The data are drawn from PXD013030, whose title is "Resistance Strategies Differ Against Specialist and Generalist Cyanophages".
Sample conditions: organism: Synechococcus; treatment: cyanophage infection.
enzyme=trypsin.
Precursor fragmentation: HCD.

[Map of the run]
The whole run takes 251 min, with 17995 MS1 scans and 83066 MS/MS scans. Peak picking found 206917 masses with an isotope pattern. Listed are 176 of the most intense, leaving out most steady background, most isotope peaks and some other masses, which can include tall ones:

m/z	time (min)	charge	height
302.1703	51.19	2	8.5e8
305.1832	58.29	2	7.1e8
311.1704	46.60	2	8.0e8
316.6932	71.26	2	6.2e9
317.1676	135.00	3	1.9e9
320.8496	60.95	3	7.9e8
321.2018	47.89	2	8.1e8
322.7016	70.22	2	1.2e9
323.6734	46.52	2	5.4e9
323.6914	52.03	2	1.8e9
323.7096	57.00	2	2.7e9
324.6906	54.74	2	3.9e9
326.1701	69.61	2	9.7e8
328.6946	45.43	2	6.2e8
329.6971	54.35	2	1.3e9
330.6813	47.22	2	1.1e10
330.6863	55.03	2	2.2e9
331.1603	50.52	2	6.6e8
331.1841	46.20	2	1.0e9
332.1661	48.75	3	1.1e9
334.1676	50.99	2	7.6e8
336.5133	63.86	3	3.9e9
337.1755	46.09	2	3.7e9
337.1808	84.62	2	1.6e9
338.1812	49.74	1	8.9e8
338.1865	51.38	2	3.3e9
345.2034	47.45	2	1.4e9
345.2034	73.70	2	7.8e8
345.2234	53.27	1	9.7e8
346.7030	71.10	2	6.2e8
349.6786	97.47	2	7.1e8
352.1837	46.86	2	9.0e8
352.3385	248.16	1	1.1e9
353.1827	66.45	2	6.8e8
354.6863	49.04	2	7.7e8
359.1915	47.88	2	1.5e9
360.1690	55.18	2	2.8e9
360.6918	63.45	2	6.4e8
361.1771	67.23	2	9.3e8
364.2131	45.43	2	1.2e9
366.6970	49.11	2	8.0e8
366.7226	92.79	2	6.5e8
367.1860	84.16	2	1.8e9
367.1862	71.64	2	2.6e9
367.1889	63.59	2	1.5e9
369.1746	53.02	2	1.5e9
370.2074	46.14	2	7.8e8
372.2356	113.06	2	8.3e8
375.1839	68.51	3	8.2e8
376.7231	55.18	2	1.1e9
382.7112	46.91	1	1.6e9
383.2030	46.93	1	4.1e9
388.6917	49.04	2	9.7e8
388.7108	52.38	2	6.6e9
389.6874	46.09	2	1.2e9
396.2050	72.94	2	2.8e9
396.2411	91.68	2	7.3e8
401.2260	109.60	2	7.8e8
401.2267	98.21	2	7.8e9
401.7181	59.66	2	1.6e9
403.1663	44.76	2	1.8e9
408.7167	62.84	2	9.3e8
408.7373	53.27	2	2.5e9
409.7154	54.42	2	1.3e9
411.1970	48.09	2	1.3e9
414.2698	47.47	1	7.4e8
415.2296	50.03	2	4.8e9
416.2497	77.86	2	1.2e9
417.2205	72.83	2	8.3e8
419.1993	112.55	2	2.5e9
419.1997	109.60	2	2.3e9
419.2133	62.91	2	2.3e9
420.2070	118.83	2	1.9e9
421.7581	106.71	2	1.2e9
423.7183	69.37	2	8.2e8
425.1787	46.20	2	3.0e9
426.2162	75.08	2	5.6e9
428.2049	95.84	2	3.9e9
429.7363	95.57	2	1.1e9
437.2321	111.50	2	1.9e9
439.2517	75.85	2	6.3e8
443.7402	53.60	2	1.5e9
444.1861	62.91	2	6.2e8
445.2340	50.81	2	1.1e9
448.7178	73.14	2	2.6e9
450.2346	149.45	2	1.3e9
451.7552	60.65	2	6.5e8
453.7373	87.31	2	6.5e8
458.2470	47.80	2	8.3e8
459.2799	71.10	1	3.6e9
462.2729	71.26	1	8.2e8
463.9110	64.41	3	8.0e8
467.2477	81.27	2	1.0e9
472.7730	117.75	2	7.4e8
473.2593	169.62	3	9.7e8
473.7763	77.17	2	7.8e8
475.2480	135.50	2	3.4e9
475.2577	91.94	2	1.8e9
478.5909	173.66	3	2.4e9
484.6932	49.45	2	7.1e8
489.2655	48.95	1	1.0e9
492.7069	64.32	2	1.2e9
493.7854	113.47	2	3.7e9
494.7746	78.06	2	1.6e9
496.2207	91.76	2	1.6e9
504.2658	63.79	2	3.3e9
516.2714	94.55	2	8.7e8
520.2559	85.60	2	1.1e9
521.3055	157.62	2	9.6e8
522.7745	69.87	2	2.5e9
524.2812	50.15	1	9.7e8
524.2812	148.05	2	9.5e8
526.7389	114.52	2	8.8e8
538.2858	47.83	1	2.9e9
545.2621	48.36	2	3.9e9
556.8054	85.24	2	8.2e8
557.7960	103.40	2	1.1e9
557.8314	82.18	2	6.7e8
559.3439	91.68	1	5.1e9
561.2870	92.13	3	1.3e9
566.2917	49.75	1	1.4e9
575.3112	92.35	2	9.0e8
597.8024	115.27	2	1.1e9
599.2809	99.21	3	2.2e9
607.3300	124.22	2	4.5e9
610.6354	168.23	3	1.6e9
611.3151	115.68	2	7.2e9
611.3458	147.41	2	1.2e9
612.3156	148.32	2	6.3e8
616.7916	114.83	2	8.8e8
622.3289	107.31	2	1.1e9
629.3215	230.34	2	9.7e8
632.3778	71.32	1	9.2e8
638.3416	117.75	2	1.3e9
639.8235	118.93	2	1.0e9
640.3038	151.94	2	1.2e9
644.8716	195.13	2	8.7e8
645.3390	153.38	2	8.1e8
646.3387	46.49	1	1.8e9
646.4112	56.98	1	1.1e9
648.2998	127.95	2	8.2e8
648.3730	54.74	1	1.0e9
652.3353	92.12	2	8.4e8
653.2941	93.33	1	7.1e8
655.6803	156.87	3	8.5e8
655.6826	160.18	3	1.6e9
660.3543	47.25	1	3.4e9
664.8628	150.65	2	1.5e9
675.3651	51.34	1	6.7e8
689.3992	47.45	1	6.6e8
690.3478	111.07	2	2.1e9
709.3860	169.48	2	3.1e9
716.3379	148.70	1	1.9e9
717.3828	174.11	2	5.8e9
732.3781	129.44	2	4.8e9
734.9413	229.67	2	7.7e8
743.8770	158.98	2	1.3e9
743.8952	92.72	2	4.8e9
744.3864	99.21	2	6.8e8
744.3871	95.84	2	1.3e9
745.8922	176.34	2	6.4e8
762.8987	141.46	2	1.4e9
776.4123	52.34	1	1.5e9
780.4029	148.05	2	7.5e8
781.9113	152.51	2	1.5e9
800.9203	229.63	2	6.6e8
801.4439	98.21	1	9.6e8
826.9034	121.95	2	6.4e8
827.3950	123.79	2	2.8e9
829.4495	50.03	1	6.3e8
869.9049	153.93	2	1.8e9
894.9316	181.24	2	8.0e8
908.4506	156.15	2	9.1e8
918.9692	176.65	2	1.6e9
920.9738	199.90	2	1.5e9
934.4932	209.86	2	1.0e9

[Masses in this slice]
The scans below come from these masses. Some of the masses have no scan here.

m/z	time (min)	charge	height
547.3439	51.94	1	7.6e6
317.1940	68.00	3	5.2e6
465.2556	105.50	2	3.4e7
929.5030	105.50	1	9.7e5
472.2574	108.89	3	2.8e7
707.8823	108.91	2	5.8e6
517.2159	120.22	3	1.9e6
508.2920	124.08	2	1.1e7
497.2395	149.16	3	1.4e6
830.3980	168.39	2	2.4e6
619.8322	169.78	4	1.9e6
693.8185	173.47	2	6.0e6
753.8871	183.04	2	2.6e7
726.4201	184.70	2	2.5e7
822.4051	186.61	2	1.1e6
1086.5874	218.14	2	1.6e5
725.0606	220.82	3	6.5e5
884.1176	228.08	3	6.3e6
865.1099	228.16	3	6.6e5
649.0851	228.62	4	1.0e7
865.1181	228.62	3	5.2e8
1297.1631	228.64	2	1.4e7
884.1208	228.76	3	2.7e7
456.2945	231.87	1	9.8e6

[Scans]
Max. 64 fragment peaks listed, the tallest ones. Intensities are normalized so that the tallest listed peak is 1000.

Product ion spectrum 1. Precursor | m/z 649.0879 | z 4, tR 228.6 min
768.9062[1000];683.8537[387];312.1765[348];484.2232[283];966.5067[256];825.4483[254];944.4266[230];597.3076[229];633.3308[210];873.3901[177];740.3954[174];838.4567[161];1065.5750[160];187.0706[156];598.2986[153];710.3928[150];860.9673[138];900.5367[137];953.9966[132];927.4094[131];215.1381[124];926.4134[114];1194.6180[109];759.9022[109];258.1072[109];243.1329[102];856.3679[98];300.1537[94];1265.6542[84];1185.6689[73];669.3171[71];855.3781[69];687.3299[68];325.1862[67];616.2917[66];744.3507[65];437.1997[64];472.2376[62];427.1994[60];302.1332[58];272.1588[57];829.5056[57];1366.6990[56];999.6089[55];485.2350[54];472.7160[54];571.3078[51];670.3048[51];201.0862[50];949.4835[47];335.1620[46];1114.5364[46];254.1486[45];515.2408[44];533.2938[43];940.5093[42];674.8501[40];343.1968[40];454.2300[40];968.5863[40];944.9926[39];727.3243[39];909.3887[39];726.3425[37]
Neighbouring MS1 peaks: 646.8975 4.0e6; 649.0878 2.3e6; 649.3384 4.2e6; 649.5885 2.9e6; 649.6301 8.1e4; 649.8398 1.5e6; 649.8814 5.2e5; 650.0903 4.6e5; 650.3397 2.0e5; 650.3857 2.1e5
Peak identities: 312.1765 [y2] | 427.1994 [y3] | 484.2232 [y4] | 597.3076 [y5] | 710.3928 [y6] | 838.4567 [y7] | 966.5067 [y8] | 1065.5750 [y9] | 533.2938 [y9²⁺] | 1194.6180 [y10] | 1265.6542 [y11] | 633.3308 [y11²⁺] | 1366.6990 [y12] | 683.8537 [y12²⁺] | 740.3954 [y13²⁺] | 768.9062 [y14²⁺] | 825.4483 [y15²⁺] | 860.9673 [y16²⁺] | 953.9966 [y18²⁺] | 243.1329 [b2] | 300.1537 [b3] | 515.2408 [b5] | 616.2917 [b6] | 687.3299 [b7] | 744.3507 [b8] | 873.3901 [b9] | 944.4266 [b10] | 1114.5364 [b12] | 949.4835 [y8-NH3] | 674.8501 [y12-H2O²⁺] | 759.9022 [y14-H2O²⁺] | 944.9926 [y18-H2O²⁺] | 669.3171 [b7-H2O] | 670.3048 [b7-NH3] | 726.3425 [b8-H2O] | 727.3243 [b8-NH3] | 855.3781 [b9-H2O] | 856.3679 [b9-NH3] | 926.4134 [b10-H2O] | 927.4094 [b10-NH3] | 215.1381 [a2] | 272.1588 [a3] | 187.0706 [int. EG] | 201.0862 [int. EA] | 258.1072 [int. AGE] | 302.1332 [int. TAE] | 343.1968 [int. GLTA] | 485.2350 [int. EVQQ]
Match: IEGTNTAGEAIGLTAEVQQLLGDHR
How sure: near certain

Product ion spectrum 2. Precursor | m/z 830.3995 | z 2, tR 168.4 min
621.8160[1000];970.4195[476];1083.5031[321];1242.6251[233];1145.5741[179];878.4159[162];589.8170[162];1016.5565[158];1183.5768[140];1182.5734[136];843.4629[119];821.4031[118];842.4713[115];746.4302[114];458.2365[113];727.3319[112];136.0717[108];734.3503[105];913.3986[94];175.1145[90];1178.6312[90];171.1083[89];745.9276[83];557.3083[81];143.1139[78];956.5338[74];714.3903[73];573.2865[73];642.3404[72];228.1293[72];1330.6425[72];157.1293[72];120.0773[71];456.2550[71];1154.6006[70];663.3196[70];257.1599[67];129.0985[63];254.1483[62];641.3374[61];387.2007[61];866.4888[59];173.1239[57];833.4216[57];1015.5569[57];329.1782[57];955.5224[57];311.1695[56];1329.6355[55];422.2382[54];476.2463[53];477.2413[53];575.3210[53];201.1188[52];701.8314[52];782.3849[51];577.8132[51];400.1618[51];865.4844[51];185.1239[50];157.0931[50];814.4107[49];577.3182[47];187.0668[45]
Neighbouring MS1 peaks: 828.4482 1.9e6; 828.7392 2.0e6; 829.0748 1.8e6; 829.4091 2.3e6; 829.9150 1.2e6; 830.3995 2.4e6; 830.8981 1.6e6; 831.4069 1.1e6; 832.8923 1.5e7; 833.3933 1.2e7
Peak identities: 878.4159 [y8] | 1145.5741 [y11] | 573.2865 [y11²⁺] | 1242.6251 [y12] | 621.8160 [y12²⁺] | 701.8314 [y13²⁺] | 782.3849 [b8] | 1178.6312 [y12-CH4SO] | 589.8170 [y12-CH4SO²⁺] | 400.1618 [b4-H2O] | 422.2382 [int. PPGLG]
Match: GLSC[+57.0215]PPGLGPFTM[+15.9949]GPR
How sure: long shot

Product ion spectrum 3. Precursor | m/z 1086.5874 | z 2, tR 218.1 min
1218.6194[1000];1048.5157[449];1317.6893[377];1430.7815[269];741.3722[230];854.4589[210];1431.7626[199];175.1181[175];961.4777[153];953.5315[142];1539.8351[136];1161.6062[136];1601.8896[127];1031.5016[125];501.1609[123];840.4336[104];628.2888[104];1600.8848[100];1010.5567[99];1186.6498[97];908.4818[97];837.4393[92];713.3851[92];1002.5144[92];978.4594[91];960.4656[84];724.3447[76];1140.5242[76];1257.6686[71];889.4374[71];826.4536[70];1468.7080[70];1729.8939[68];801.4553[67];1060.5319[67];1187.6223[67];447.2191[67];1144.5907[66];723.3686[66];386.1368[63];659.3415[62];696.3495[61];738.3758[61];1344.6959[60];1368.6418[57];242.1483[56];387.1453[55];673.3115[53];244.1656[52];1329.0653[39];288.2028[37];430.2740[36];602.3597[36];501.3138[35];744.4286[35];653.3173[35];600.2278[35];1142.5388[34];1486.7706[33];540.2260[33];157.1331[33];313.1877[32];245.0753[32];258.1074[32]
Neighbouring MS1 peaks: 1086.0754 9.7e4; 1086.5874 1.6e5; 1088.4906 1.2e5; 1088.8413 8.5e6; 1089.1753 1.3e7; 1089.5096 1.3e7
Peak identities: 175.1181 [y1] | 288.2028 [y2] | 430.2740 [y4] | 602.3597 [y6] | 744.4286 [y8] | 801.4553 [y9] | 961.4777 [y10] | 1048.5157 [y11] | 1161.6062 [y12] | 1218.6194 [y13] | 1317.6893 [y14] | 659.3415 [y14²⁺] | 1430.7815 [y15] | 1600.8848 [y17] | 1729.8939 [y18] | 1031.5016 [y11-NH3] | 1144.5907 [y12-NH3] | 157.1331 [a2] | 1601.8896 [y17 isotope]
Match: LAKEEGLLVGISC[+57.0215]GAAATAAIR selected as M+1
How sure: very likely

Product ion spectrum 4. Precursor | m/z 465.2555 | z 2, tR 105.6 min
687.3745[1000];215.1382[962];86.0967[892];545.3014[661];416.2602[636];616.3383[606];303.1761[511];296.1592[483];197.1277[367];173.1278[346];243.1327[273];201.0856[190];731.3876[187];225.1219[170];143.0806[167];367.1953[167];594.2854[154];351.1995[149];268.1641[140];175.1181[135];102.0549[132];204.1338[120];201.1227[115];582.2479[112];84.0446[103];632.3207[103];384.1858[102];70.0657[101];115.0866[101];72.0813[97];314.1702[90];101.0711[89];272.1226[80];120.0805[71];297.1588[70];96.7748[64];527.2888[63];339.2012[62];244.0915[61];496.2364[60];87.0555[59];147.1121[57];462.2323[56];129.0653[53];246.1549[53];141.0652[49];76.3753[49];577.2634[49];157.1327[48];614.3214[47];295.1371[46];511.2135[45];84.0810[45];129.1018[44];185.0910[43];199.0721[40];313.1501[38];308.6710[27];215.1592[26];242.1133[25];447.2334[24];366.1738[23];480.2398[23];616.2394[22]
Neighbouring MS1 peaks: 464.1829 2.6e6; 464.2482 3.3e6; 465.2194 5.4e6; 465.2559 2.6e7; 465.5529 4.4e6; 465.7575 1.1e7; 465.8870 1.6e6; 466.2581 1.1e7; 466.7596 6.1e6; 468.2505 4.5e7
Peak identities: 175.1181 [y1] | 246.1549 [y2] | 303.1761 [y3] | 416.2602 [y4] | 545.3014 [y5] | 616.3383 [y6] | 308.6710 [y6²⁺] | 687.3745 [y7] | 243.1327 [b2] | 314.1702 [b3] | 527.2888 [y5-H2O] | 225.1219 [b2-H2O] | 296.1592 [b3-H2O] | 367.1953 [b4-H2O] | 496.2364 [b5-H2O] | 102.0549 [a1] | 215.1382 [a2] | 101.0711 [int. GA-CO] | 115.0866 [int. AA-CO] | 129.0653 [int. GA] | 143.0806 [int. AA] | 201.0856 [int. AE] | 272.1226 [int. AAE] | 84.0446 [immonium E-H2O] | 86.0967 [immonium L/I]
Match: ELAAELGAR
How sure: near certain

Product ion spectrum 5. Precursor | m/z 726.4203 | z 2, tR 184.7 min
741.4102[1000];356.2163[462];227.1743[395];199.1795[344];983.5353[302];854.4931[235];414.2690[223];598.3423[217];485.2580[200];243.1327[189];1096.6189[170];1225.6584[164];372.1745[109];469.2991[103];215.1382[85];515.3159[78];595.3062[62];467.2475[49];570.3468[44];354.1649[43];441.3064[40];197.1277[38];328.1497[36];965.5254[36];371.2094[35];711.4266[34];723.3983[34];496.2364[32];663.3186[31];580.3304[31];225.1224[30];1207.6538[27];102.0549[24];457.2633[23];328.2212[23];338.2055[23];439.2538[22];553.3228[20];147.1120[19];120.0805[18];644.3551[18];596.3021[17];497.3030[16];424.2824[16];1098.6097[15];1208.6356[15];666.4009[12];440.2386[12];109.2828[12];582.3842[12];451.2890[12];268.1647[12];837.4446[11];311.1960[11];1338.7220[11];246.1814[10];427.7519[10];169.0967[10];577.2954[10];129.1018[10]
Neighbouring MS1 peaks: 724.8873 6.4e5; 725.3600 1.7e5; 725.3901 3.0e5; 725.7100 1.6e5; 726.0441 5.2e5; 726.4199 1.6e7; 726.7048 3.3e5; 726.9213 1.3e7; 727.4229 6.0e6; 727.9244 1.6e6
Peak identities: 147.1120 [y1] | 246.1814 [y2] | 414.2690 [y4] | 515.3159 [y5] | 644.3551 [y6] | 741.4102 [y7] | 371.2094 [y7²⁺] | 854.4931 [y8] | 427.7519 [y8²⁺] | 983.5353 [y9] | 1096.6189 [y10] | 1225.6584 [y11] | 227.1743 [b2] | 356.2163 [b3] | 469.2991 [b4] | 598.3423 [b5] | 711.4266 [b6] | 129.1018 [y1-H2O] | 497.3030 [y5-H2O] | 723.3983 [y7-H2O] | 965.5254 [y9-H2O] | 1207.6538 [y11-H2O] | 1208.6356 [y11-NH3] | 338.2055 [b3-H2O] | 451.2890 [b4-H2O] | 580.3304 [b5-H2O] | 199.1795 [a2] | 328.2212 [a3] | 441.3064 [a4] | 570.3468 [a5] | 169.0967 [int. PA] | 215.1382 [int. LE-CO] | 225.1224 [int. LE-H2O] | 243.1327 [int. LE] | 268.1647 [int. PAV] | 328.1497 [int. PQ[+0.9840]T] | 354.1649 [int. EIE-H2O] | 372.1745 [int. EIE] | 485.2580 [int. LEIE] | 496.2364 [int. PQ[+0.9840]TPA] | 595.3062 [int. PQ[+0.9840]TPAV] | 102.0549 [immonium E]
Match: ILEIEIPQ[+0.9840]TPAVK
How sure: near certain

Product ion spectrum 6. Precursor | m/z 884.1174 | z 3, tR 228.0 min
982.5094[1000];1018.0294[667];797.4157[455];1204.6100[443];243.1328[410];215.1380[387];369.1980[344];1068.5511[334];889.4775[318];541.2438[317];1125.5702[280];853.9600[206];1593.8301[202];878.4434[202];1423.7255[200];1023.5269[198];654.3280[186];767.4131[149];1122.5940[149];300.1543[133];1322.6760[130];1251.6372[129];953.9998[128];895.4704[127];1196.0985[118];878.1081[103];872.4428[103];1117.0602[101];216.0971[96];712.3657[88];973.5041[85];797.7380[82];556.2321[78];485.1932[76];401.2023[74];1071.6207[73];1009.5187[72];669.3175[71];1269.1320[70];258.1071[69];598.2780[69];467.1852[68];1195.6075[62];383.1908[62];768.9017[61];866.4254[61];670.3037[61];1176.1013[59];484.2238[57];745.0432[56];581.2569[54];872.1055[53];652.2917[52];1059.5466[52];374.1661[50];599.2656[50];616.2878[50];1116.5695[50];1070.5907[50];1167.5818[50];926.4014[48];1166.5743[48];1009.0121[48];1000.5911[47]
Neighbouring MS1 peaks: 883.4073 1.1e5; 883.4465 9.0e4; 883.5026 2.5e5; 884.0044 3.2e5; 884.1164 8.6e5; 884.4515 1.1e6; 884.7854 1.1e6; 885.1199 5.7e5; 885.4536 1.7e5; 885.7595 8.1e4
Against scan 1, the neutral mass is about 57.01 Da heavier. Shared peaks include scan 1's b2, b3 and b6. Moved by the same mass: that scan's y4 to 541.2438, y5 to 654.3280, y6 to 767.4131, y7 to 895.4704, y8 to 1023.5269.
Peak identities: 369.1980 [y2] | 484.2238 [y3] | 541.2438 [y4] | 654.3280 [y5] | 767.4131 [y6] | 895.4704 [y7] | 1023.5269 [y8] | 1122.5940 [y9] | 1251.6372 [y10] | 1322.6760 [y11] | 1423.7255 [y12] | 712.3657 [y12²⁺] | 768.9017 [y13²⁺] | 1593.8301 [y14] | 797.4157 [y14²⁺] | 853.9600 [y15²⁺] | 889.4775 [y16²⁺] | 953.9998 [y17²⁺] | 982.5094 [y18²⁺] | 1018.0294 [y19²⁺] | 1068.5511 [y20²⁺] | 1125.5702 [y21²⁺] | 1176.1013 [y22²⁺] | 1204.6100 [y23²⁺] | 1269.1320 [y24²⁺] | 243.1328 [b2] | 300.1543 [b3] | 401.2023 [b4] | 616.2878 [b6] | 973.5041 [y18-H2O²⁺] | 1009.5187 [y19-NH3²⁺] | 1059.5466 [y20-H2O²⁺] | 1116.5695 [y21-H2O²⁺] | 1117.0602 [y21-NH3²⁺] | 1167.5818 [y22-NH3²⁺] | 1195.6075 [y23-H2O²⁺] | 1196.0985 [y23-NH3²⁺] | 383.1908 [b4-H2O] | 598.2780 [b6-H2O] | 599.2656 [b6-NH3] | 669.3175 [b7-H2O] | 670.3037 [b7-NH3] | 215.1380 [a2] | 878.1081 [p-H2O³⁺] | 878.4434 [p-NH3³⁺] | 216.0971 [int. TN] | 258.1071 [int. AGE] | 374.1661 [int. GTNT]
Match: IEGTNTAGEAIGLTAEVQQLLGDH[+57.0215]R
How sure: likely

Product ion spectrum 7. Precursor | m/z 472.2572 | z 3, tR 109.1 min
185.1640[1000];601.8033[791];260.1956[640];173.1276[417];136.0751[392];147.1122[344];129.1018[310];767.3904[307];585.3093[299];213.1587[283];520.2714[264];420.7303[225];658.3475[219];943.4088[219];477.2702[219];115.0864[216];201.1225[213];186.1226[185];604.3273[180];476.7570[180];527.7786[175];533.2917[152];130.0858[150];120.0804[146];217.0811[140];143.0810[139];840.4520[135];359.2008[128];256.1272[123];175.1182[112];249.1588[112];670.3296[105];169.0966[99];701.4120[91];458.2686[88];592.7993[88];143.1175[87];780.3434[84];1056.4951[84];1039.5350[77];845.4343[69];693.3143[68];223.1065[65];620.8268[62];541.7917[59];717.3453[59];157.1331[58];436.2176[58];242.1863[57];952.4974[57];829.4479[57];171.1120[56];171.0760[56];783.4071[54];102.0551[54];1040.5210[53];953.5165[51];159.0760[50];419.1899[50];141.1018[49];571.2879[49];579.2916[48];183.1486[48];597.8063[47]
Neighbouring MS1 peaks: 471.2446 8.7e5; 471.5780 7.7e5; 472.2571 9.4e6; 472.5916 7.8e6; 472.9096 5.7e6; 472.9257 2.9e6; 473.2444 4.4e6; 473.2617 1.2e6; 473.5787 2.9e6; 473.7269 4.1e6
Peak identities: 147.1122 [y1] | 260.1956 [y2] | 533.2917 [y5] | 604.3273 [y6] | 767.3904 [y7] | 952.4974 [y8] | 476.7570 [y8²⁺] | 1039.5350 [y9] | 520.2714 [y9²⁺] | 601.8033 [y10²⁺] | 658.3475 [y11²⁺] | 213.1587 [b2] | 129.1018 [y1-H2O] | 130.0858 [y1-NH3] | 242.1863 [y2-H2O] | 592.7993 [y10-H2O²⁺] | 185.1640 [a2] | 159.0760 [int. GT] | 217.0811 [int. TD] | 436.2176 [int. YSK[+57.0215]] | 136.0751 [immonium Y]
Match: VLYSK[+57.0215]YAGTDIK
How sure: very likely

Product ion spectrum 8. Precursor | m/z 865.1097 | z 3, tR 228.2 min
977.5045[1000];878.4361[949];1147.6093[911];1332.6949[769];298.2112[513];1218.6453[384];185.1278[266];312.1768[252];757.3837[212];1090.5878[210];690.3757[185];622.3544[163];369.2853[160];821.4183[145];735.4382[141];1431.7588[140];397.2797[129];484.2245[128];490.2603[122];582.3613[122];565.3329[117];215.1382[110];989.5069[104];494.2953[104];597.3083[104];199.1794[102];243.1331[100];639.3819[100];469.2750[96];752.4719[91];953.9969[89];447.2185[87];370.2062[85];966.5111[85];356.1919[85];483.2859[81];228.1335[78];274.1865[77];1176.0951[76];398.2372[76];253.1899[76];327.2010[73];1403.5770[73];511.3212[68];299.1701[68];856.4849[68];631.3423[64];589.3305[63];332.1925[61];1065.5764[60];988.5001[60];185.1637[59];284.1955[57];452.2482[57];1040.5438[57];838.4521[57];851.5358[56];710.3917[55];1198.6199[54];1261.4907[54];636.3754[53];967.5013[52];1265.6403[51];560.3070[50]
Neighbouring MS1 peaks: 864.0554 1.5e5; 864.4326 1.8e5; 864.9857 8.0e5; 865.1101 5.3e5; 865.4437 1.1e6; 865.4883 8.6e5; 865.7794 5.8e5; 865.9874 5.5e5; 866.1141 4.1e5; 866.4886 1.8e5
Same neutral mass as scan 1, at another charge and at about the same time. Recurring here: that scan's y2, y4, y5, y6, y7, y8, y9 and y18²⁺.
Peak identities: 312.1768 [y2] | 484.2245 [y4] | 597.3083 [y5] | 710.3917 [y6] | 838.4521 [y7] | 966.5111 [y8] | 1065.5764 [y9] | 953.9969 [y18²⁺] | 989.5069 [y19²⁺] | 1176.0951 [y23²⁺] | 243.1331 [b2] | 821.4183 [y7-NH3] | 215.1382 [a2] | 284.1955 [int. IGL] | 356.1919 [int. VQQ] | 370.2062 [int. QQL] | 469.2750 [int. VQQL]
Match: IEGTNTAGEAIGLTAEVQQLLGDHR
How sure: near certain
Looks chimeric with: IALVNAGIVGMTVSEVR [z=2] - 185.1278 [b2] | 274.1865 [y2] | 298.2112 [b3] | 397.2797 [b4] | 490.2603 [y4] | 511.3212 [b5] | 582.3613 [b6] | 589.3305 [y5] | 639.3819 [b7] | 690.3757 [y6] | 851.5358 [b9] | 878.4361 [y8] | 977.5045 [y9] | 1090.5878 [y10] | 1147.6093 [y11] | 1218.6453 [y12] | 1332.6949 [y13] | 1431.7588 [y14]

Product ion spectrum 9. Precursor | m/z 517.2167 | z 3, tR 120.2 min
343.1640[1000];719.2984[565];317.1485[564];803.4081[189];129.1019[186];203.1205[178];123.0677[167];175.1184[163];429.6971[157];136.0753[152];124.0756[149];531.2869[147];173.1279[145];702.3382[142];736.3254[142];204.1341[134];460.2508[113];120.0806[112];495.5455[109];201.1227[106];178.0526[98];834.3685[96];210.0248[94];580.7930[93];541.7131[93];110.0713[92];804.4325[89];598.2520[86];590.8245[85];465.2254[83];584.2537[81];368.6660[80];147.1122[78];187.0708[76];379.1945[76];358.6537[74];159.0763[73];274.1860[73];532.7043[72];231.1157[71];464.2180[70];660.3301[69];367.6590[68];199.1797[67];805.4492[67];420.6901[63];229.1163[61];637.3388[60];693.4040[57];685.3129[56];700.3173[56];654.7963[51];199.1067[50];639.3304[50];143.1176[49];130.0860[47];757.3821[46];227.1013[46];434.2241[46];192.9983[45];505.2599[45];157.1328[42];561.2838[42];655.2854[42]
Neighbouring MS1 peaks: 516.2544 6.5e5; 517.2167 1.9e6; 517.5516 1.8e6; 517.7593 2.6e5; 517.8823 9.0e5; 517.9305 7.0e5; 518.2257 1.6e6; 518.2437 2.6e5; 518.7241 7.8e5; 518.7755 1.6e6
Peak identities: nothing assigned
Match: unknown

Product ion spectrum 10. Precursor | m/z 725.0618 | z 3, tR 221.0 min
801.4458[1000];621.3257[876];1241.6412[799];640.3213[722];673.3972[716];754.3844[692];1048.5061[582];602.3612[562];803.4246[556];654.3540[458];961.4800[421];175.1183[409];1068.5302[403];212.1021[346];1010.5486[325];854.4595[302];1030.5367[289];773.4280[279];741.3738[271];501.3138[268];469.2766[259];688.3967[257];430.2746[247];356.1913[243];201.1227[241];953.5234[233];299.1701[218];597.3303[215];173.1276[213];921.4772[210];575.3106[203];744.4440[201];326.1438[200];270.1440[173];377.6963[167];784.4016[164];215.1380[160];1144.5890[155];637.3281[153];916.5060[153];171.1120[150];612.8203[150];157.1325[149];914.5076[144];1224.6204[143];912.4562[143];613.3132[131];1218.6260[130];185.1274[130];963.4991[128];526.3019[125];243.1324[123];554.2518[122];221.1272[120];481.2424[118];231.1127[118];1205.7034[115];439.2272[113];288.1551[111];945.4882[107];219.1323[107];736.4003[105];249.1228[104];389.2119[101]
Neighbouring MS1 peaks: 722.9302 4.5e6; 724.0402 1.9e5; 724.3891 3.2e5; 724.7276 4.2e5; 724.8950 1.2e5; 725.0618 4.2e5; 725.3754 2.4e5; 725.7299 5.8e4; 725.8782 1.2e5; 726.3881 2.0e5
Peak identities: 175.1183 [y1] | 430.2746 [y4] | 602.3612 [y6] | 673.3972 [y7] | 744.4440 [y8] | 801.4458 [y9] | 961.4800 [y10] | 481.2424 [y10²⁺] | 1048.5061 [y11] | 1218.6260 [y13] | 185.1274 [b2] | 1144.5890 [y12-NH3] | 921.4772 [y19-NH3²⁺] | 597.3303 [b12-NH3²⁺] | 741.3738 [b15-NH3²⁺] | 157.1325 [a2]
Match: LAKEEGLLVGISC[+57.0215]GAAATAAIR selected as M+2
How sure: very likely

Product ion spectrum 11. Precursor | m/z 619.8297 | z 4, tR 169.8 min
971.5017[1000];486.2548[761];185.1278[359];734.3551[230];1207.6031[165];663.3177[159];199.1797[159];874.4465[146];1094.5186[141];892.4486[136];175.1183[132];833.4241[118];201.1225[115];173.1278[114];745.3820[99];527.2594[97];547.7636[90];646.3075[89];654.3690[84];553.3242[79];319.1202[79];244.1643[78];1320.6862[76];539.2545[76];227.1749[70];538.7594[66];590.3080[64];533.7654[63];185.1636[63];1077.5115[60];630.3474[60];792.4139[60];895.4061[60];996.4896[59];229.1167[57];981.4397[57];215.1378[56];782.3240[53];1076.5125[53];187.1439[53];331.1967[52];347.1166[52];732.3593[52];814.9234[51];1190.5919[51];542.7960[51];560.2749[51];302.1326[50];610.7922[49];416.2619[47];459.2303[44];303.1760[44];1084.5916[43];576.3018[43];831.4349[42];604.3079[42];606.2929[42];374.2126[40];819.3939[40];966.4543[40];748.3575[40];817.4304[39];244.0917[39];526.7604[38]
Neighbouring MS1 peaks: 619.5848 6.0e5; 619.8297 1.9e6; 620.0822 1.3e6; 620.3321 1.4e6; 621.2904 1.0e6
Peak identities: 175.1183 [y1] | 303.1760 [y2] | 416.2619 [y3] | 553.3242 [y4] | 654.3690 [y5] | 817.4304 [y6] | 874.4465 [y7] | 971.5017 [y8] | 486.2548 [y8²⁺] | 1084.5916 [y9] | 542.7960 [y9²⁺] | 185.1278 [b2] | 187.1439 [int. TL-CO] | 199.1797 [int. LL-CO] | 201.1225 [int. LD-CO] | 215.1378 [int. TL] | 227.1749 [int. LL] | 229.1167 [int. LD] | 244.0917 [int. DQ]
Match: ALLDQAN[+0.9840]LHSNTLIPGYTHLQR
How sure: long shot
Also possible: ALLDQANLHSN[+0.9840]TLIPGYTHLQR (long shot); ALLDQANLHSNTLIPGYTHLQR selected as M+1 (long shot); ALLDQ[+0.9840]ANLHSNTLIPGYTHLQR (long shot)
The 1 Da shift has two readings: isotope or deamidation.

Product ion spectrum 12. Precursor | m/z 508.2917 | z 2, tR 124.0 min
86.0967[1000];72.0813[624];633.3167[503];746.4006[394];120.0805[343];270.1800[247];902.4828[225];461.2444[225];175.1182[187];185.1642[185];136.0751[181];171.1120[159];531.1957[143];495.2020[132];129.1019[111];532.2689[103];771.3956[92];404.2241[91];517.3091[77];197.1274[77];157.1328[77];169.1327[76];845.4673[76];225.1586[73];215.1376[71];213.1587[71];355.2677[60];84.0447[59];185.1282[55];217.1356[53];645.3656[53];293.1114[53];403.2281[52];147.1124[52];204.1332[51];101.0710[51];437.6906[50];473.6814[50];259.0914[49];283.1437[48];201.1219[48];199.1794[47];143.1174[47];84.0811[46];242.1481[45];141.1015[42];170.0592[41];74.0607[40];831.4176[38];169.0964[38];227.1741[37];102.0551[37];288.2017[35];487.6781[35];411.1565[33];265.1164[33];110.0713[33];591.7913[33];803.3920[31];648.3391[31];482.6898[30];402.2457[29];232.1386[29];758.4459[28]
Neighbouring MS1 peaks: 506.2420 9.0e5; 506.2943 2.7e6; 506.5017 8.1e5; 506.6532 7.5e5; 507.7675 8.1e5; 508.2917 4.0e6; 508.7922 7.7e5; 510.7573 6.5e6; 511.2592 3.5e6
Peak identities: 175.1182 [y1] | 403.2281 [y3] | 532.2689 [y4] | 633.3167 [y5] | 746.4006 [y6] | 845.4673 [y7] | 902.4828 [y8] | 171.1120 [b2] | 270.1800 [b3] | 143.1174 [a2] | 185.1642 [int. VI-CO] | 197.1274 [int. IT-H2O] | 213.1587 [int. VI] | 215.1376 [int. IT] | 72.0813 [immonium V] | 74.0607 [immonium T] | 84.0447 [immonium E-H2O] | 86.0967 [immonium L/I] | 102.0551 [immonium E]
Match: LGVITEVER
How sure: near certain

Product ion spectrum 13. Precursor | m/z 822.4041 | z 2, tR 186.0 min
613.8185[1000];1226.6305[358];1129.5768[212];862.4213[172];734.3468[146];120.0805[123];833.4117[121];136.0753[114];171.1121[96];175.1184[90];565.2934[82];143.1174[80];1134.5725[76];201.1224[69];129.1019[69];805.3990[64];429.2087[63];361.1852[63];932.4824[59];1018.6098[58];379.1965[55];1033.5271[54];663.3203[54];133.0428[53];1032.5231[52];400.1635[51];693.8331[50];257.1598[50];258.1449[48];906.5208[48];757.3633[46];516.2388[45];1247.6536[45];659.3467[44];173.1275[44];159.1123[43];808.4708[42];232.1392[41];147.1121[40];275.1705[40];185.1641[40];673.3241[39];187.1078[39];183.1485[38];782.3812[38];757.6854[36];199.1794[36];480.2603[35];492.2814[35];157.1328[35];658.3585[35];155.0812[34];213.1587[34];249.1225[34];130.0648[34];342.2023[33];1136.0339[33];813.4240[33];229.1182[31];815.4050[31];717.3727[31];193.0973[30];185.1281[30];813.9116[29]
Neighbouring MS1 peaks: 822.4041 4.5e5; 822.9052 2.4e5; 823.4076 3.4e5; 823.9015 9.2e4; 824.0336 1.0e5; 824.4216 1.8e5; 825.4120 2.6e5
Peak identities: 175.1184 [y1] | 805.3990 [y7] | 862.4213 [y8] | 1032.5231 [y10] | 1129.5768 [y11] | 565.2934 [y11²⁺] | 1226.6305 [y12] | 613.8185 [y12²⁺] | 693.8331 [y13²⁺] | 171.1121 [b2] | 258.1449 [b3] | 782.3812 [b8] | 400.1635 [b4-H2O] | 143.1174 [a2] | 155.0812 [int. PG] | 173.1275 [int. LS-CO] | 201.1224 [int. LS] | 249.1225 [int. FT] | 120.0805 [immonium F] | 133.0428 [immonium C(cam)] | 1033.5271 [y10 isotope]
Match: GLSC[+57.0215]PPGLGPFTMGPR
How sure: near certain

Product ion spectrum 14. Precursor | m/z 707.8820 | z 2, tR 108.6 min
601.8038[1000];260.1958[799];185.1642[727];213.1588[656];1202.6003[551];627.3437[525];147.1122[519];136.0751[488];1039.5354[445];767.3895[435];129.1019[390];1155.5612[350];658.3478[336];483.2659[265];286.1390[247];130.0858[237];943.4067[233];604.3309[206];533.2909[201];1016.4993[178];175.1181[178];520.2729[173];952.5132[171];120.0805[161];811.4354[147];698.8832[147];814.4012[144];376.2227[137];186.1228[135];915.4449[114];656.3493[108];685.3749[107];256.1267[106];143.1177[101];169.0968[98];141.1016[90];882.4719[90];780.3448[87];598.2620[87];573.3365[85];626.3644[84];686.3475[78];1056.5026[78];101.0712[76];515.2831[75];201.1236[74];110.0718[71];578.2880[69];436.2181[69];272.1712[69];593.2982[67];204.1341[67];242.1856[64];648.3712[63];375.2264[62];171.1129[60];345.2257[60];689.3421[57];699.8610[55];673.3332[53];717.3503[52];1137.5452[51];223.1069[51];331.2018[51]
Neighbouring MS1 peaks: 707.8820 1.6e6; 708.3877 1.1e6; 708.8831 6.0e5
The same neutral mass as scan 7, at another charge and at about the same time. The peaks in common include scan 7's y5, y6, y7, y8, y9, y9²⁺, y10²⁺ and y11²⁺.
Peak identities: 147.1122 [y1] | 260.1958 [y2] | 375.2264 [y3] | 533.2909 [y5] | 604.3309 [y6] | 767.3895 [y7] | 952.5132 [y8] | 1039.5354 [y9] | 520.2729 [y9²⁺] | 1202.6003 [y10] | 601.8038 [y10²⁺] | 658.3478 [y11²⁺] | 213.1588 [b2] | 376.2227 [b3] | 648.3712 [b5] | 811.4354 [b6] | 882.4719 [b7] | 1155.5612 [b10] | 578.2880 [b10²⁺] | 129.1019 [y1-H2O] | 130.0858 [y1-NH3] | 242.1856 [y2-H2O] | 515.2831 [y5-H2O] | 593.2982 [y10-NH3²⁺] | 1137.5452 [b10-H2O] | 185.1642 [a2] | 698.8832 [p-H2O²⁺] | 436.2181 [int. YSK[+57.0215]] | 136.0751 [immonium Y]
Match: VLYSK[+57.0215]YAGTDIK
How sure: very likely

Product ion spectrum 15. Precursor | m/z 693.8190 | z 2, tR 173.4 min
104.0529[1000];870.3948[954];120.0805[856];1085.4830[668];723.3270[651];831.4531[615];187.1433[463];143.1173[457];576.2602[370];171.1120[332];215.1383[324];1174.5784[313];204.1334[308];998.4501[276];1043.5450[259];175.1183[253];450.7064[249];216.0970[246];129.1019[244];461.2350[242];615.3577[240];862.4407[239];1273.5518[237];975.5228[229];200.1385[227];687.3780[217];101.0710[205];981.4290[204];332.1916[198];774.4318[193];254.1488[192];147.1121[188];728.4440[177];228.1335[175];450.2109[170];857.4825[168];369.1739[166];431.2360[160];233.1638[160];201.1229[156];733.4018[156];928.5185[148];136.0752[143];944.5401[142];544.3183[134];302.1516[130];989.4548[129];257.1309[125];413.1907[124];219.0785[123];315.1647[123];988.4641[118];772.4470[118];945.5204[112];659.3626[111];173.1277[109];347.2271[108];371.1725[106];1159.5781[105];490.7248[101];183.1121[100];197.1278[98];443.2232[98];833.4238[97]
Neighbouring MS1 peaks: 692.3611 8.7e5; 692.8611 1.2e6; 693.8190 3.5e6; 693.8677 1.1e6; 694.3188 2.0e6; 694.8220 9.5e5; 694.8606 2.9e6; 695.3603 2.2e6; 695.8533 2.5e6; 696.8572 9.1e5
Peak identities: 147.1121 [y1] | 204.1334 [y2] | 332.1916 [y3] | 461.2350 [y4] | 576.2602 [y5] | 723.3270 [y6] | 870.3948 [y7] | 998.4501 [y8] | 1085.4830 [y9] | 1273.5518 [y11] | 171.1120 [b2] | 302.1516 [b3] | 129.1019 [y1-H2O] | 315.1647 [y3-NH3] | 443.2232 [y4-H2O] | 981.4290 [y8-NH3] | 490.7248 [y8-H2O²⁺] | 371.1725 [b4-H2O] | 143.1173 [a2] | 216.0970 [int. SQ] | 219.0785 [int. MS] | 101.0710 [immonium Q] | 104.0529 [immonium M] | 120.0805 [immonium F]
Match: LGMSQFFDEQGK
How sure: near certain

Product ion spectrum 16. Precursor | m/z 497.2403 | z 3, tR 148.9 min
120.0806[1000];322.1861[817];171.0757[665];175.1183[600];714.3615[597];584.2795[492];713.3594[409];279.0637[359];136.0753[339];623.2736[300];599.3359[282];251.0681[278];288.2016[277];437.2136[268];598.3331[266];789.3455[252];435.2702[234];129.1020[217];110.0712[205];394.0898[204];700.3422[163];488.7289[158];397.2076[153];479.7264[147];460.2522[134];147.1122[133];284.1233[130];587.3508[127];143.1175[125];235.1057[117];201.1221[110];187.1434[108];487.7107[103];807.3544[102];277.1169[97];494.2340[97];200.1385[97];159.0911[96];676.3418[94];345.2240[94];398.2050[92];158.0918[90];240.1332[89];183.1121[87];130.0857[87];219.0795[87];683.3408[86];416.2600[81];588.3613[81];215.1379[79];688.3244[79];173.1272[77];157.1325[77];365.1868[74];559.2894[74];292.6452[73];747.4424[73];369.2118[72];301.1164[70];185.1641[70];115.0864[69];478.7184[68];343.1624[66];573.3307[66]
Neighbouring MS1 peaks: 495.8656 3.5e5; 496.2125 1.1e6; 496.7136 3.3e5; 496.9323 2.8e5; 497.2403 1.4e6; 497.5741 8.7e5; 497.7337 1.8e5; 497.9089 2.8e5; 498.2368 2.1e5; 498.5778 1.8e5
Peak identities: 175.1183 [y1] | 322.1861 [y2] | 437.2136 [y3] | 584.2795 [y4] | 292.6452 [y4²⁺] | 683.3408 [y5] | 688.3244 [y11²⁺] | 365.1868 [b3] | 494.2340 [b4] | 623.2736 [b5] | 807.3544 [b7] | 158.0918 [y1-NH3] | 789.3455 [b7-H2O] | 200.1385 [a2] | 110.0712 [immonium H] | 120.0806 [immonium F]
Match: NLHEEPSVFN[+0.9840]FR
How sure: near certain

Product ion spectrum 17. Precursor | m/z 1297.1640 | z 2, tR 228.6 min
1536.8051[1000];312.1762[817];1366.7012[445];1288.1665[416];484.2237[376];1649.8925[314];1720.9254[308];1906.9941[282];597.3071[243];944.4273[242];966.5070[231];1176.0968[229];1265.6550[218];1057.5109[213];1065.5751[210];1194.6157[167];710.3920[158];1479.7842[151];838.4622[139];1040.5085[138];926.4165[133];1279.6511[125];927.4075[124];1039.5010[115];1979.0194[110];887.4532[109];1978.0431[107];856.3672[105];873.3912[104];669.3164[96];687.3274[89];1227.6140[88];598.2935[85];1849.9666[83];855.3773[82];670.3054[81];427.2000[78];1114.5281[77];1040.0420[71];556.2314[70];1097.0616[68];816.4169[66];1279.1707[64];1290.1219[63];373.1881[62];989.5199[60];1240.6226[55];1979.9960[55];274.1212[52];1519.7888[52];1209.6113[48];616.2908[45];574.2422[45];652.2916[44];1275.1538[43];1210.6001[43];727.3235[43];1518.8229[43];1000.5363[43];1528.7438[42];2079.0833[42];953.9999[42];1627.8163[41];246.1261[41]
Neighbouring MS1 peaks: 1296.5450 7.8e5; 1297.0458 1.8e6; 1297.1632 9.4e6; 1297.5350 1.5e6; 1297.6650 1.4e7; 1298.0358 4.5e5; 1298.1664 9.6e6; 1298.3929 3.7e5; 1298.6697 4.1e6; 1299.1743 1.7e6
The same neutral mass as scan 8, in a different charge state and at about the same time. Shared peaks include that scan's y4, y5, y6, y8, y9, y18²⁺, y19²⁺ and y23²⁺.
Peak identities: 312.1762 [y2] | 427.2000 [y3] | 484.2237 [y4] | 597.3071 [y5] | 710.3920 [y6] | 966.5070 [y8] | 1065.5751 [y9] | 1194.6157 [y10] | 1265.6550 [y11] | 1366.7012 [y12] | 1479.7842 [y13] | 1536.8051 [y14] | 1649.8925 [y15] | 1720.9254 [y16] | 1849.9666 [y17] | 1906.9941 [y18] | 953.9999 [y18²⁺] | 1978.0431 [y19] | 989.5199 [y19²⁺] | 2079.0833 [y20] | 1040.0420 [y20²⁺] | 1097.0616 [y21²⁺] | 1176.0968 [y23²⁺] | 1240.6226 [y24²⁺] | 616.2908 [b6] | 687.3274 [b7] | 873.3912 [b9] | 944.4273 [b10] | 1057.5109 [b11] | 1114.5281 [b12] | 1227.6140 [b13] | 1528.7438 [b16] | 1627.8163 [b17] | 1519.7888 [y14-NH3] | 669.3164 [b7-H2O] | 670.3054 [b7-NH3] | 727.3235 [b8-NH3] | 855.3773 [b9-H2O] | 856.3672 [b9-NH3] | 926.4165 [b10-H2O] | 927.4075 [b10-NH3] | 1039.5010 [b11-H2O] | 1209.6113 [b13-H2O] | 1210.6001 [b13-NH3] | 1979.9960 [b20-NH3] | 1040.5085 [b11-H2O isotope]
Match: IEGTNTAGEAIGLTAEVQQLLGDHR
How sure: near certain

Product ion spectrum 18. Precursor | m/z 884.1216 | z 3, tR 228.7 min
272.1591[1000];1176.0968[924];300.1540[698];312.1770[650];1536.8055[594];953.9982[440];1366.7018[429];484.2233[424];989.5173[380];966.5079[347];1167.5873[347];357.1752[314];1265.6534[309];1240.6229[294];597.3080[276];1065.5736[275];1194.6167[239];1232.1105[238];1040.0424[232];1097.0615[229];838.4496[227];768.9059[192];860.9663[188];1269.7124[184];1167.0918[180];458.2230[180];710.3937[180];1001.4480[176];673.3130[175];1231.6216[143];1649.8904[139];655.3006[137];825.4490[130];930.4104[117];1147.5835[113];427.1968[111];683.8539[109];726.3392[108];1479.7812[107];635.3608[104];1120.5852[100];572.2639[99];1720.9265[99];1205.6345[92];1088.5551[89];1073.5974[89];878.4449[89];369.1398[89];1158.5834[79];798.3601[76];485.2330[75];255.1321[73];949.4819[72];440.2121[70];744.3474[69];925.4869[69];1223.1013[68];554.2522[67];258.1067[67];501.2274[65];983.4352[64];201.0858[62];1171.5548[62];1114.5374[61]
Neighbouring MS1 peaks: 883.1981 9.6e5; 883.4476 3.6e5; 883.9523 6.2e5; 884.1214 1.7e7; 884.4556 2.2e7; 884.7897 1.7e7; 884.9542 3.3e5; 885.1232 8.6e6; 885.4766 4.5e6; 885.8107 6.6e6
Compared with scan 1, this peptide measures about 57.02 Da heavier. Shared peaks include that scan's y10, y11, y12, y12²⁺, y14²⁺, y15²⁺, y16²⁺ and y18²⁺. Moved by the same mass: scan 1's b2 to 300.1540, b3 to 357.1752, b5 to 572.2639, b6 to 673.3130, b7 to 744.3474.
Peak identities: 312.1770 [y2] | 484.2233 [y4] | 597.3080 [y5] | 710.3937 [y6] | 838.4496 [y7] | 966.5079 [y8] | 1065.5736 [y9] | 1194.6167 [y10] | 1265.6534 [y11] | 1366.7018 [y12] | 683.8539 [y12²⁺] | 1479.7812 [y13] | 1536.8055 [y14] | 768.9059 [y14²⁺] | 1649.8904 [y15] | 825.4490 [y15²⁺] | 1720.9265 [y16] | 860.9663 [y16²⁺] | 925.4869 [y17²⁺] | 953.9982 [y18²⁺] | 989.5173 [y19²⁺] | 1040.0424 [y20²⁺] | 1097.0615 [y21²⁺] | 1147.5835 [y22²⁺] | 1176.0968 [y23²⁺] | 1240.6229 [y24²⁺] | 300.1540 [b2] | 357.1752 [b3] | 458.2230 [b4] | 572.2639 [b5] | 673.3130 [b6] | 744.3474 [b7] | 930.4104 [b9] | 1001.4480 [b10] | 1114.5374 [b11] | 1171.5548 [b12] | 949.4819 [y8-NH3] | 1088.5551 [y21-NH3²⁺] | 1167.0918 [y23-H2O²⁺] | 1167.5873 [y23-NH3²⁺] | 1231.6216 [y24-H2O²⁺] | 1232.1105 [y24-NH3²⁺] | 440.2121 [b4-H2O] | 554.2522 [b5-H2O] | 655.3006 [b6-H2O] | 726.3392 [b7-H2O] | 983.4352 [b10-H2O] | 272.1591 [a2] | 878.4449 [p-NH3³⁺] | 201.0858 [int. EA] | 258.1067 [int. AGE] | 485.2330 [int. EVQQ]
Match: [+57.0215]-IEGTNTAGEAIGLTAEVQQLLGDHR
How sure: likely
Also possible: IE[+57.0215]GTNTAGEAIGLTAEVQQLLGDHR (long shot)
These differ only in where the modification sits.

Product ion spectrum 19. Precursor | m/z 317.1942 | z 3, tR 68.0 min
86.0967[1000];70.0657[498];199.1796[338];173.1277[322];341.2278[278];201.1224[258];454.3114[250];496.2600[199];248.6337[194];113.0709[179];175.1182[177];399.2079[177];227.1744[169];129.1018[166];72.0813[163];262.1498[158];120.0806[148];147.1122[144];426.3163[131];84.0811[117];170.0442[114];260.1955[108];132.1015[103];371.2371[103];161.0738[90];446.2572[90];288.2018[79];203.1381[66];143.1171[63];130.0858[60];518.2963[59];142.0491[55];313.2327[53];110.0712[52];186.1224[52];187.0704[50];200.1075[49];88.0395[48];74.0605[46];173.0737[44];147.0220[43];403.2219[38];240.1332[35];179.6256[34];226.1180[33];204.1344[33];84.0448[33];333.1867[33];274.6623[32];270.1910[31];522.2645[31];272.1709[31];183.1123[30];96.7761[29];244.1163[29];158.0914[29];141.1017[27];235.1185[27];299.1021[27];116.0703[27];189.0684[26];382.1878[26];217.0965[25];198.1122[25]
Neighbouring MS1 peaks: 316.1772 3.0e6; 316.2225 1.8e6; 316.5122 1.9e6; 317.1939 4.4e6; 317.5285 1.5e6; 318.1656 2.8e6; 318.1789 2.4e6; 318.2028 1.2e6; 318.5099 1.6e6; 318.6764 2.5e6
Peak identities: 175.1182 [y1] | 262.1498 [y2] | 399.2079 [y3] | 200.1075 [y3²⁺] | 496.2600 [y4] | 248.6337 [y4²⁺] | 270.1910 [b2] | 341.2278 [b3] | 454.3114 [b4] | 158.0914 [y1-NH3] | 313.2327 [a3] | 426.3163 [a4] | 235.1185 [int. PH] | 70.0657 [immonium P] | 86.0967 [immonium L/I] | 110.0712 [immonium H]
Match: RLALPHSR
How sure: near certain

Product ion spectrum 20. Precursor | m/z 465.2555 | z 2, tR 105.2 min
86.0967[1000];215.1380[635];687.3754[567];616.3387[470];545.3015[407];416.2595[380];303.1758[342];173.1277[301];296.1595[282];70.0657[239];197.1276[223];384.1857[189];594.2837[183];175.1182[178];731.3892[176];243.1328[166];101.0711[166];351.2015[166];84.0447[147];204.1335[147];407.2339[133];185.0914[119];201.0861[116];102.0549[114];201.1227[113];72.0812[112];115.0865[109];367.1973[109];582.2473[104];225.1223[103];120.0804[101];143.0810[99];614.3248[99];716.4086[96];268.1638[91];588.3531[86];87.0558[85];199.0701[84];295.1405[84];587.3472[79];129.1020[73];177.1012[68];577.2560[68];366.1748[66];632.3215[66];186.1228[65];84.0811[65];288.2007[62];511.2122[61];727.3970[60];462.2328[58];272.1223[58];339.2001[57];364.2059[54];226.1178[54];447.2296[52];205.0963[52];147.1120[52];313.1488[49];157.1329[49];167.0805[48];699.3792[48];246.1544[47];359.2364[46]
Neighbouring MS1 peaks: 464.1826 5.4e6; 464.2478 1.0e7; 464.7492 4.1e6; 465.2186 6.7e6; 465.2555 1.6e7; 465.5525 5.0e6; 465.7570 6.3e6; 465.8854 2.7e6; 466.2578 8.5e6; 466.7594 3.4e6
The same precursor as scan 4 and at about the same time. The peaks in common include that scan's b2, y1, y2, y3, y4, y5, y6 and y7.
Peak identities: 175.1182 [y1] | 246.1544 [y2] | 303.1758 [y3] | 416.2595 [y4] | 545.3015 [y5] | 616.3387 [y6] | 687.3754 [y7] | 243.1328 [b2] | 225.1223 [b2-H2O] | 296.1595 [b3-H2O] | 367.1973 [b4-H2O] | 102.0549 [a1] | 215.1380 [a2] | 115.0865 [int. AA-CO] | 143.0810 [int. AA] | 201.0861 [int. AE] | 272.1223 [int. AAE] | 84.0447 [immonium E-H2O] | 86.0967 [immonium L/I]
Match: ELAAELGAR
How sure: near certain

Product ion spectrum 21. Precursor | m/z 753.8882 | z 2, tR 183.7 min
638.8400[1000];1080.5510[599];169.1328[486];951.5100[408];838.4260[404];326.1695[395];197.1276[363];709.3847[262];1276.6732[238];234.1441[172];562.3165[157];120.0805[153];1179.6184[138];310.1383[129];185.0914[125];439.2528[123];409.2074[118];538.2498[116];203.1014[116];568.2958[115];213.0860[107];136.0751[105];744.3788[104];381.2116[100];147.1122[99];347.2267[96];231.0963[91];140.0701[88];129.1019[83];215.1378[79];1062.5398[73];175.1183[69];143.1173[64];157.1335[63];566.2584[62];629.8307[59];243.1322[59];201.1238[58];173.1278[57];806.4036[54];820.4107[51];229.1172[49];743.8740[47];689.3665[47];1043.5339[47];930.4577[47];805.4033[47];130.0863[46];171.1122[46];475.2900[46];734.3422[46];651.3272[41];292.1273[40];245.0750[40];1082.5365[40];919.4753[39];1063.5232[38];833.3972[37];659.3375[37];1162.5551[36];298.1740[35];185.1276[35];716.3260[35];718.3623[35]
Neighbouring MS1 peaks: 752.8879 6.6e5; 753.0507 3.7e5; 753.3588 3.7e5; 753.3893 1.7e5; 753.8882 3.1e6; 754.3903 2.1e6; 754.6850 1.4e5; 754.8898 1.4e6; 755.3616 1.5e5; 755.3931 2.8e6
Peak identities: 147.1122 [y1] | 234.1441 [y2] | 347.2267 [y3] | 475.2900 [y4] | 562.3165 [y5] | 709.3847 [y6] | 838.4260 [y7] | 951.5100 [y8] | 1080.5510 [y9] | 1179.6184 [y10] | 1276.6732 [y11] | 638.8400 [y11²⁺] | 689.3665 [y12²⁺] | 231.0963 [b2] | 129.1019 [y1-H2O] | 130.0863 [y1-NH3] | 820.4107 [y7-H2O] | 1062.5398 [y9-H2O] | 1063.5232 [y9-NH3] | 629.8307 [y11-H2O²⁺] | 213.0860 [b2-H2O] | 310.1383 [b3-H2O] | 409.2074 [b4-H2O] | 538.2498 [b5-H2O] | 651.3272 [b6-H2O] | 203.1014 [a2] | 169.1328 [int. PV-CO] | 173.1278 [int. IS-CO] | 197.1276 [int. PV] | 201.1238 [int. IS] | 215.1378 [int. EL-CO] | 229.1172 [int. VE] | 243.1322 [int. EL] | 298.1740 [int. TPV] | 326.1695 [int. PVE] | 439.2528 [int. PVEL] | 568.2958 [int. PVELE] | 120.0805 [immonium F]
Match: ETPVELEFSQISK
How sure: near certain

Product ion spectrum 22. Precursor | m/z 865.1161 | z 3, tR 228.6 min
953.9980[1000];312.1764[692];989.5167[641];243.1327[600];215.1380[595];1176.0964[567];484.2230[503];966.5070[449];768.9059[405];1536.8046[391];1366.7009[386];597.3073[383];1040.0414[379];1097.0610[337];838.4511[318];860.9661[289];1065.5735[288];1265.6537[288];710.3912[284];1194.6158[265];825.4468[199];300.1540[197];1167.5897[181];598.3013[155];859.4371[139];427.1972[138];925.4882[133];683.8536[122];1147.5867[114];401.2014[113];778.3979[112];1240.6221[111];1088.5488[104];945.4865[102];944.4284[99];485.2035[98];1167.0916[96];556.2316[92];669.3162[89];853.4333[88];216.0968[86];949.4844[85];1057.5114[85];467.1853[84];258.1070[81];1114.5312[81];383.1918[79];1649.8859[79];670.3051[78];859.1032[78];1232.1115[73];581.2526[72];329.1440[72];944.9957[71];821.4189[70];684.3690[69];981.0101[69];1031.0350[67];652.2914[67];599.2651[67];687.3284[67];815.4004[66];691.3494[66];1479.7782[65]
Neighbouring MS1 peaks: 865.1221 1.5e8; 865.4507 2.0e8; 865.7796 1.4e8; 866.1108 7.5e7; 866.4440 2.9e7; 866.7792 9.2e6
The same neutral mass as scan 1, in a different charge state and at about the same time. The peaks in common include that scan's y10, y11, y12, y12²⁺, y14²⁺, y15²⁺, y16²⁺ and y18²⁺.
Peak identities: 312.1764 [y2] | 484.2230 [y4] | 597.3073 [y5] | 710.3912 [y6] | 838.4511 [y7] | 966.5070 [y8] | 1065.5735 [y9] | 1194.6158 [y10] | 1265.6537 [y11] | 1366.7009 [y12] | 683.8536 [y12²⁺] | 1479.7782 [y13] | 1536.8046 [y14] | 768.9059 [y14²⁺] | 1649.8859 [y15] | 825.4468 [y15²⁺] | 860.9661 [y16²⁺] | 925.4882 [y17²⁺] | 953.9980 [y18²⁺] | 989.5167 [y19²⁺] | 1040.0414 [y20²⁺] | 1097.0610 [y21²⁺] | 1147.5867 [y22²⁺] | 1176.0964 [y23²⁺] | 1240.6221 [y24²⁺] | 243.1327 [b2] | 300.1540 [b3] | 401.2014 [b4] | 687.3284 [b7] | 944.4284 [b10] | 1057.5114 [b11] | 1114.5312 [b12] | 821.4189 [y7-NH3] | 949.4844 [y8-NH3] | 944.9957 [y18-H2O²⁺] | 945.4865 [y18-NH3²⁺] | 981.0101 [y19-NH3²⁺] | 1031.0350 [y20-H2O²⁺] | 1088.5488 [y21-NH3²⁺] | 1167.0916 [y23-H2O²⁺] | 1167.5897 [y23-NH3²⁺] | 1232.1115 [y24-NH3²⁺] | 383.1918 [b4-H2O] | 599.2651 [b6-NH3] | 669.3162 [b7-H2O] | 670.3051 [b7-NH3] | 215.1380 [a2] | 859.1032 [p-H2O³⁺] | 859.4371 [p-NH3³⁺] | 216.0968 [int. TN] | 258.1070 [int. AGE] | 329.1440 [int. AGEA]
Match: IEGTNTAGEAIGLTAEVQQLLGDHR
How sure: very likely

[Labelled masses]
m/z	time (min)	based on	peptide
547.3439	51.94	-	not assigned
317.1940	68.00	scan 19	RLALPHSR
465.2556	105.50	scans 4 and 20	ELAAELGAR
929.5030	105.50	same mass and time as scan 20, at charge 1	ELAAELGAR
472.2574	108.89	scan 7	VLYSK[+57.0215]YAGTDIK
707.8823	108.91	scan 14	VLYSK[+57.0215]YAGTDIK
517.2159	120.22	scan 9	not assigned
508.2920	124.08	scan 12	LGVITEVER
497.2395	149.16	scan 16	NLHEEPSVFN[+0.9840]FR
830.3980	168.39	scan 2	GLSC[+57.0215]PPGLGPFTM[+15.9949]GPR (only a guess)
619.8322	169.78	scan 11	ALLDQAN[+0.9840]LHSNTLIPGYTHLQR (uncertain)
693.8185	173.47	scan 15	LGMSQFFDEQGK
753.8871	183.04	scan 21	ETPVELEFSQISK
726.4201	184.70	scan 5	ILEIEIPQ[+0.9840]TPAVK
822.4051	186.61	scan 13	GLSC[+57.0215]PPGLGPFTMGPR
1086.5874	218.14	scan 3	LAKEEGLLVGISC[+57.0215]GAAATAAIR selected as M+1
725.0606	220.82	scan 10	LAKEEGLLVGISC[+57.0215]GAAATAAIR selected as M+2
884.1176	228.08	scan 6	IEGTNTAGEAIGLTAEVQQLLGDH[+57.0215]R (uncertain)
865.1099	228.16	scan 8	IEGTNTAGEAIGLTAEVQQLLGDHR
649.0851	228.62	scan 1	IEGTNTAGEAIGLTAEVQQLLGDHR
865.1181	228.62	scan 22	IEGTNTAGEAIGLTAEVQQLLGDHR
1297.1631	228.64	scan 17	IEGTNTAGEAIGLTAEVQQLLGDHR
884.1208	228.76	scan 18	[+57.0215]-IEGTNTAGEAIGLTAEVQQLLGDHR (site uncertain)
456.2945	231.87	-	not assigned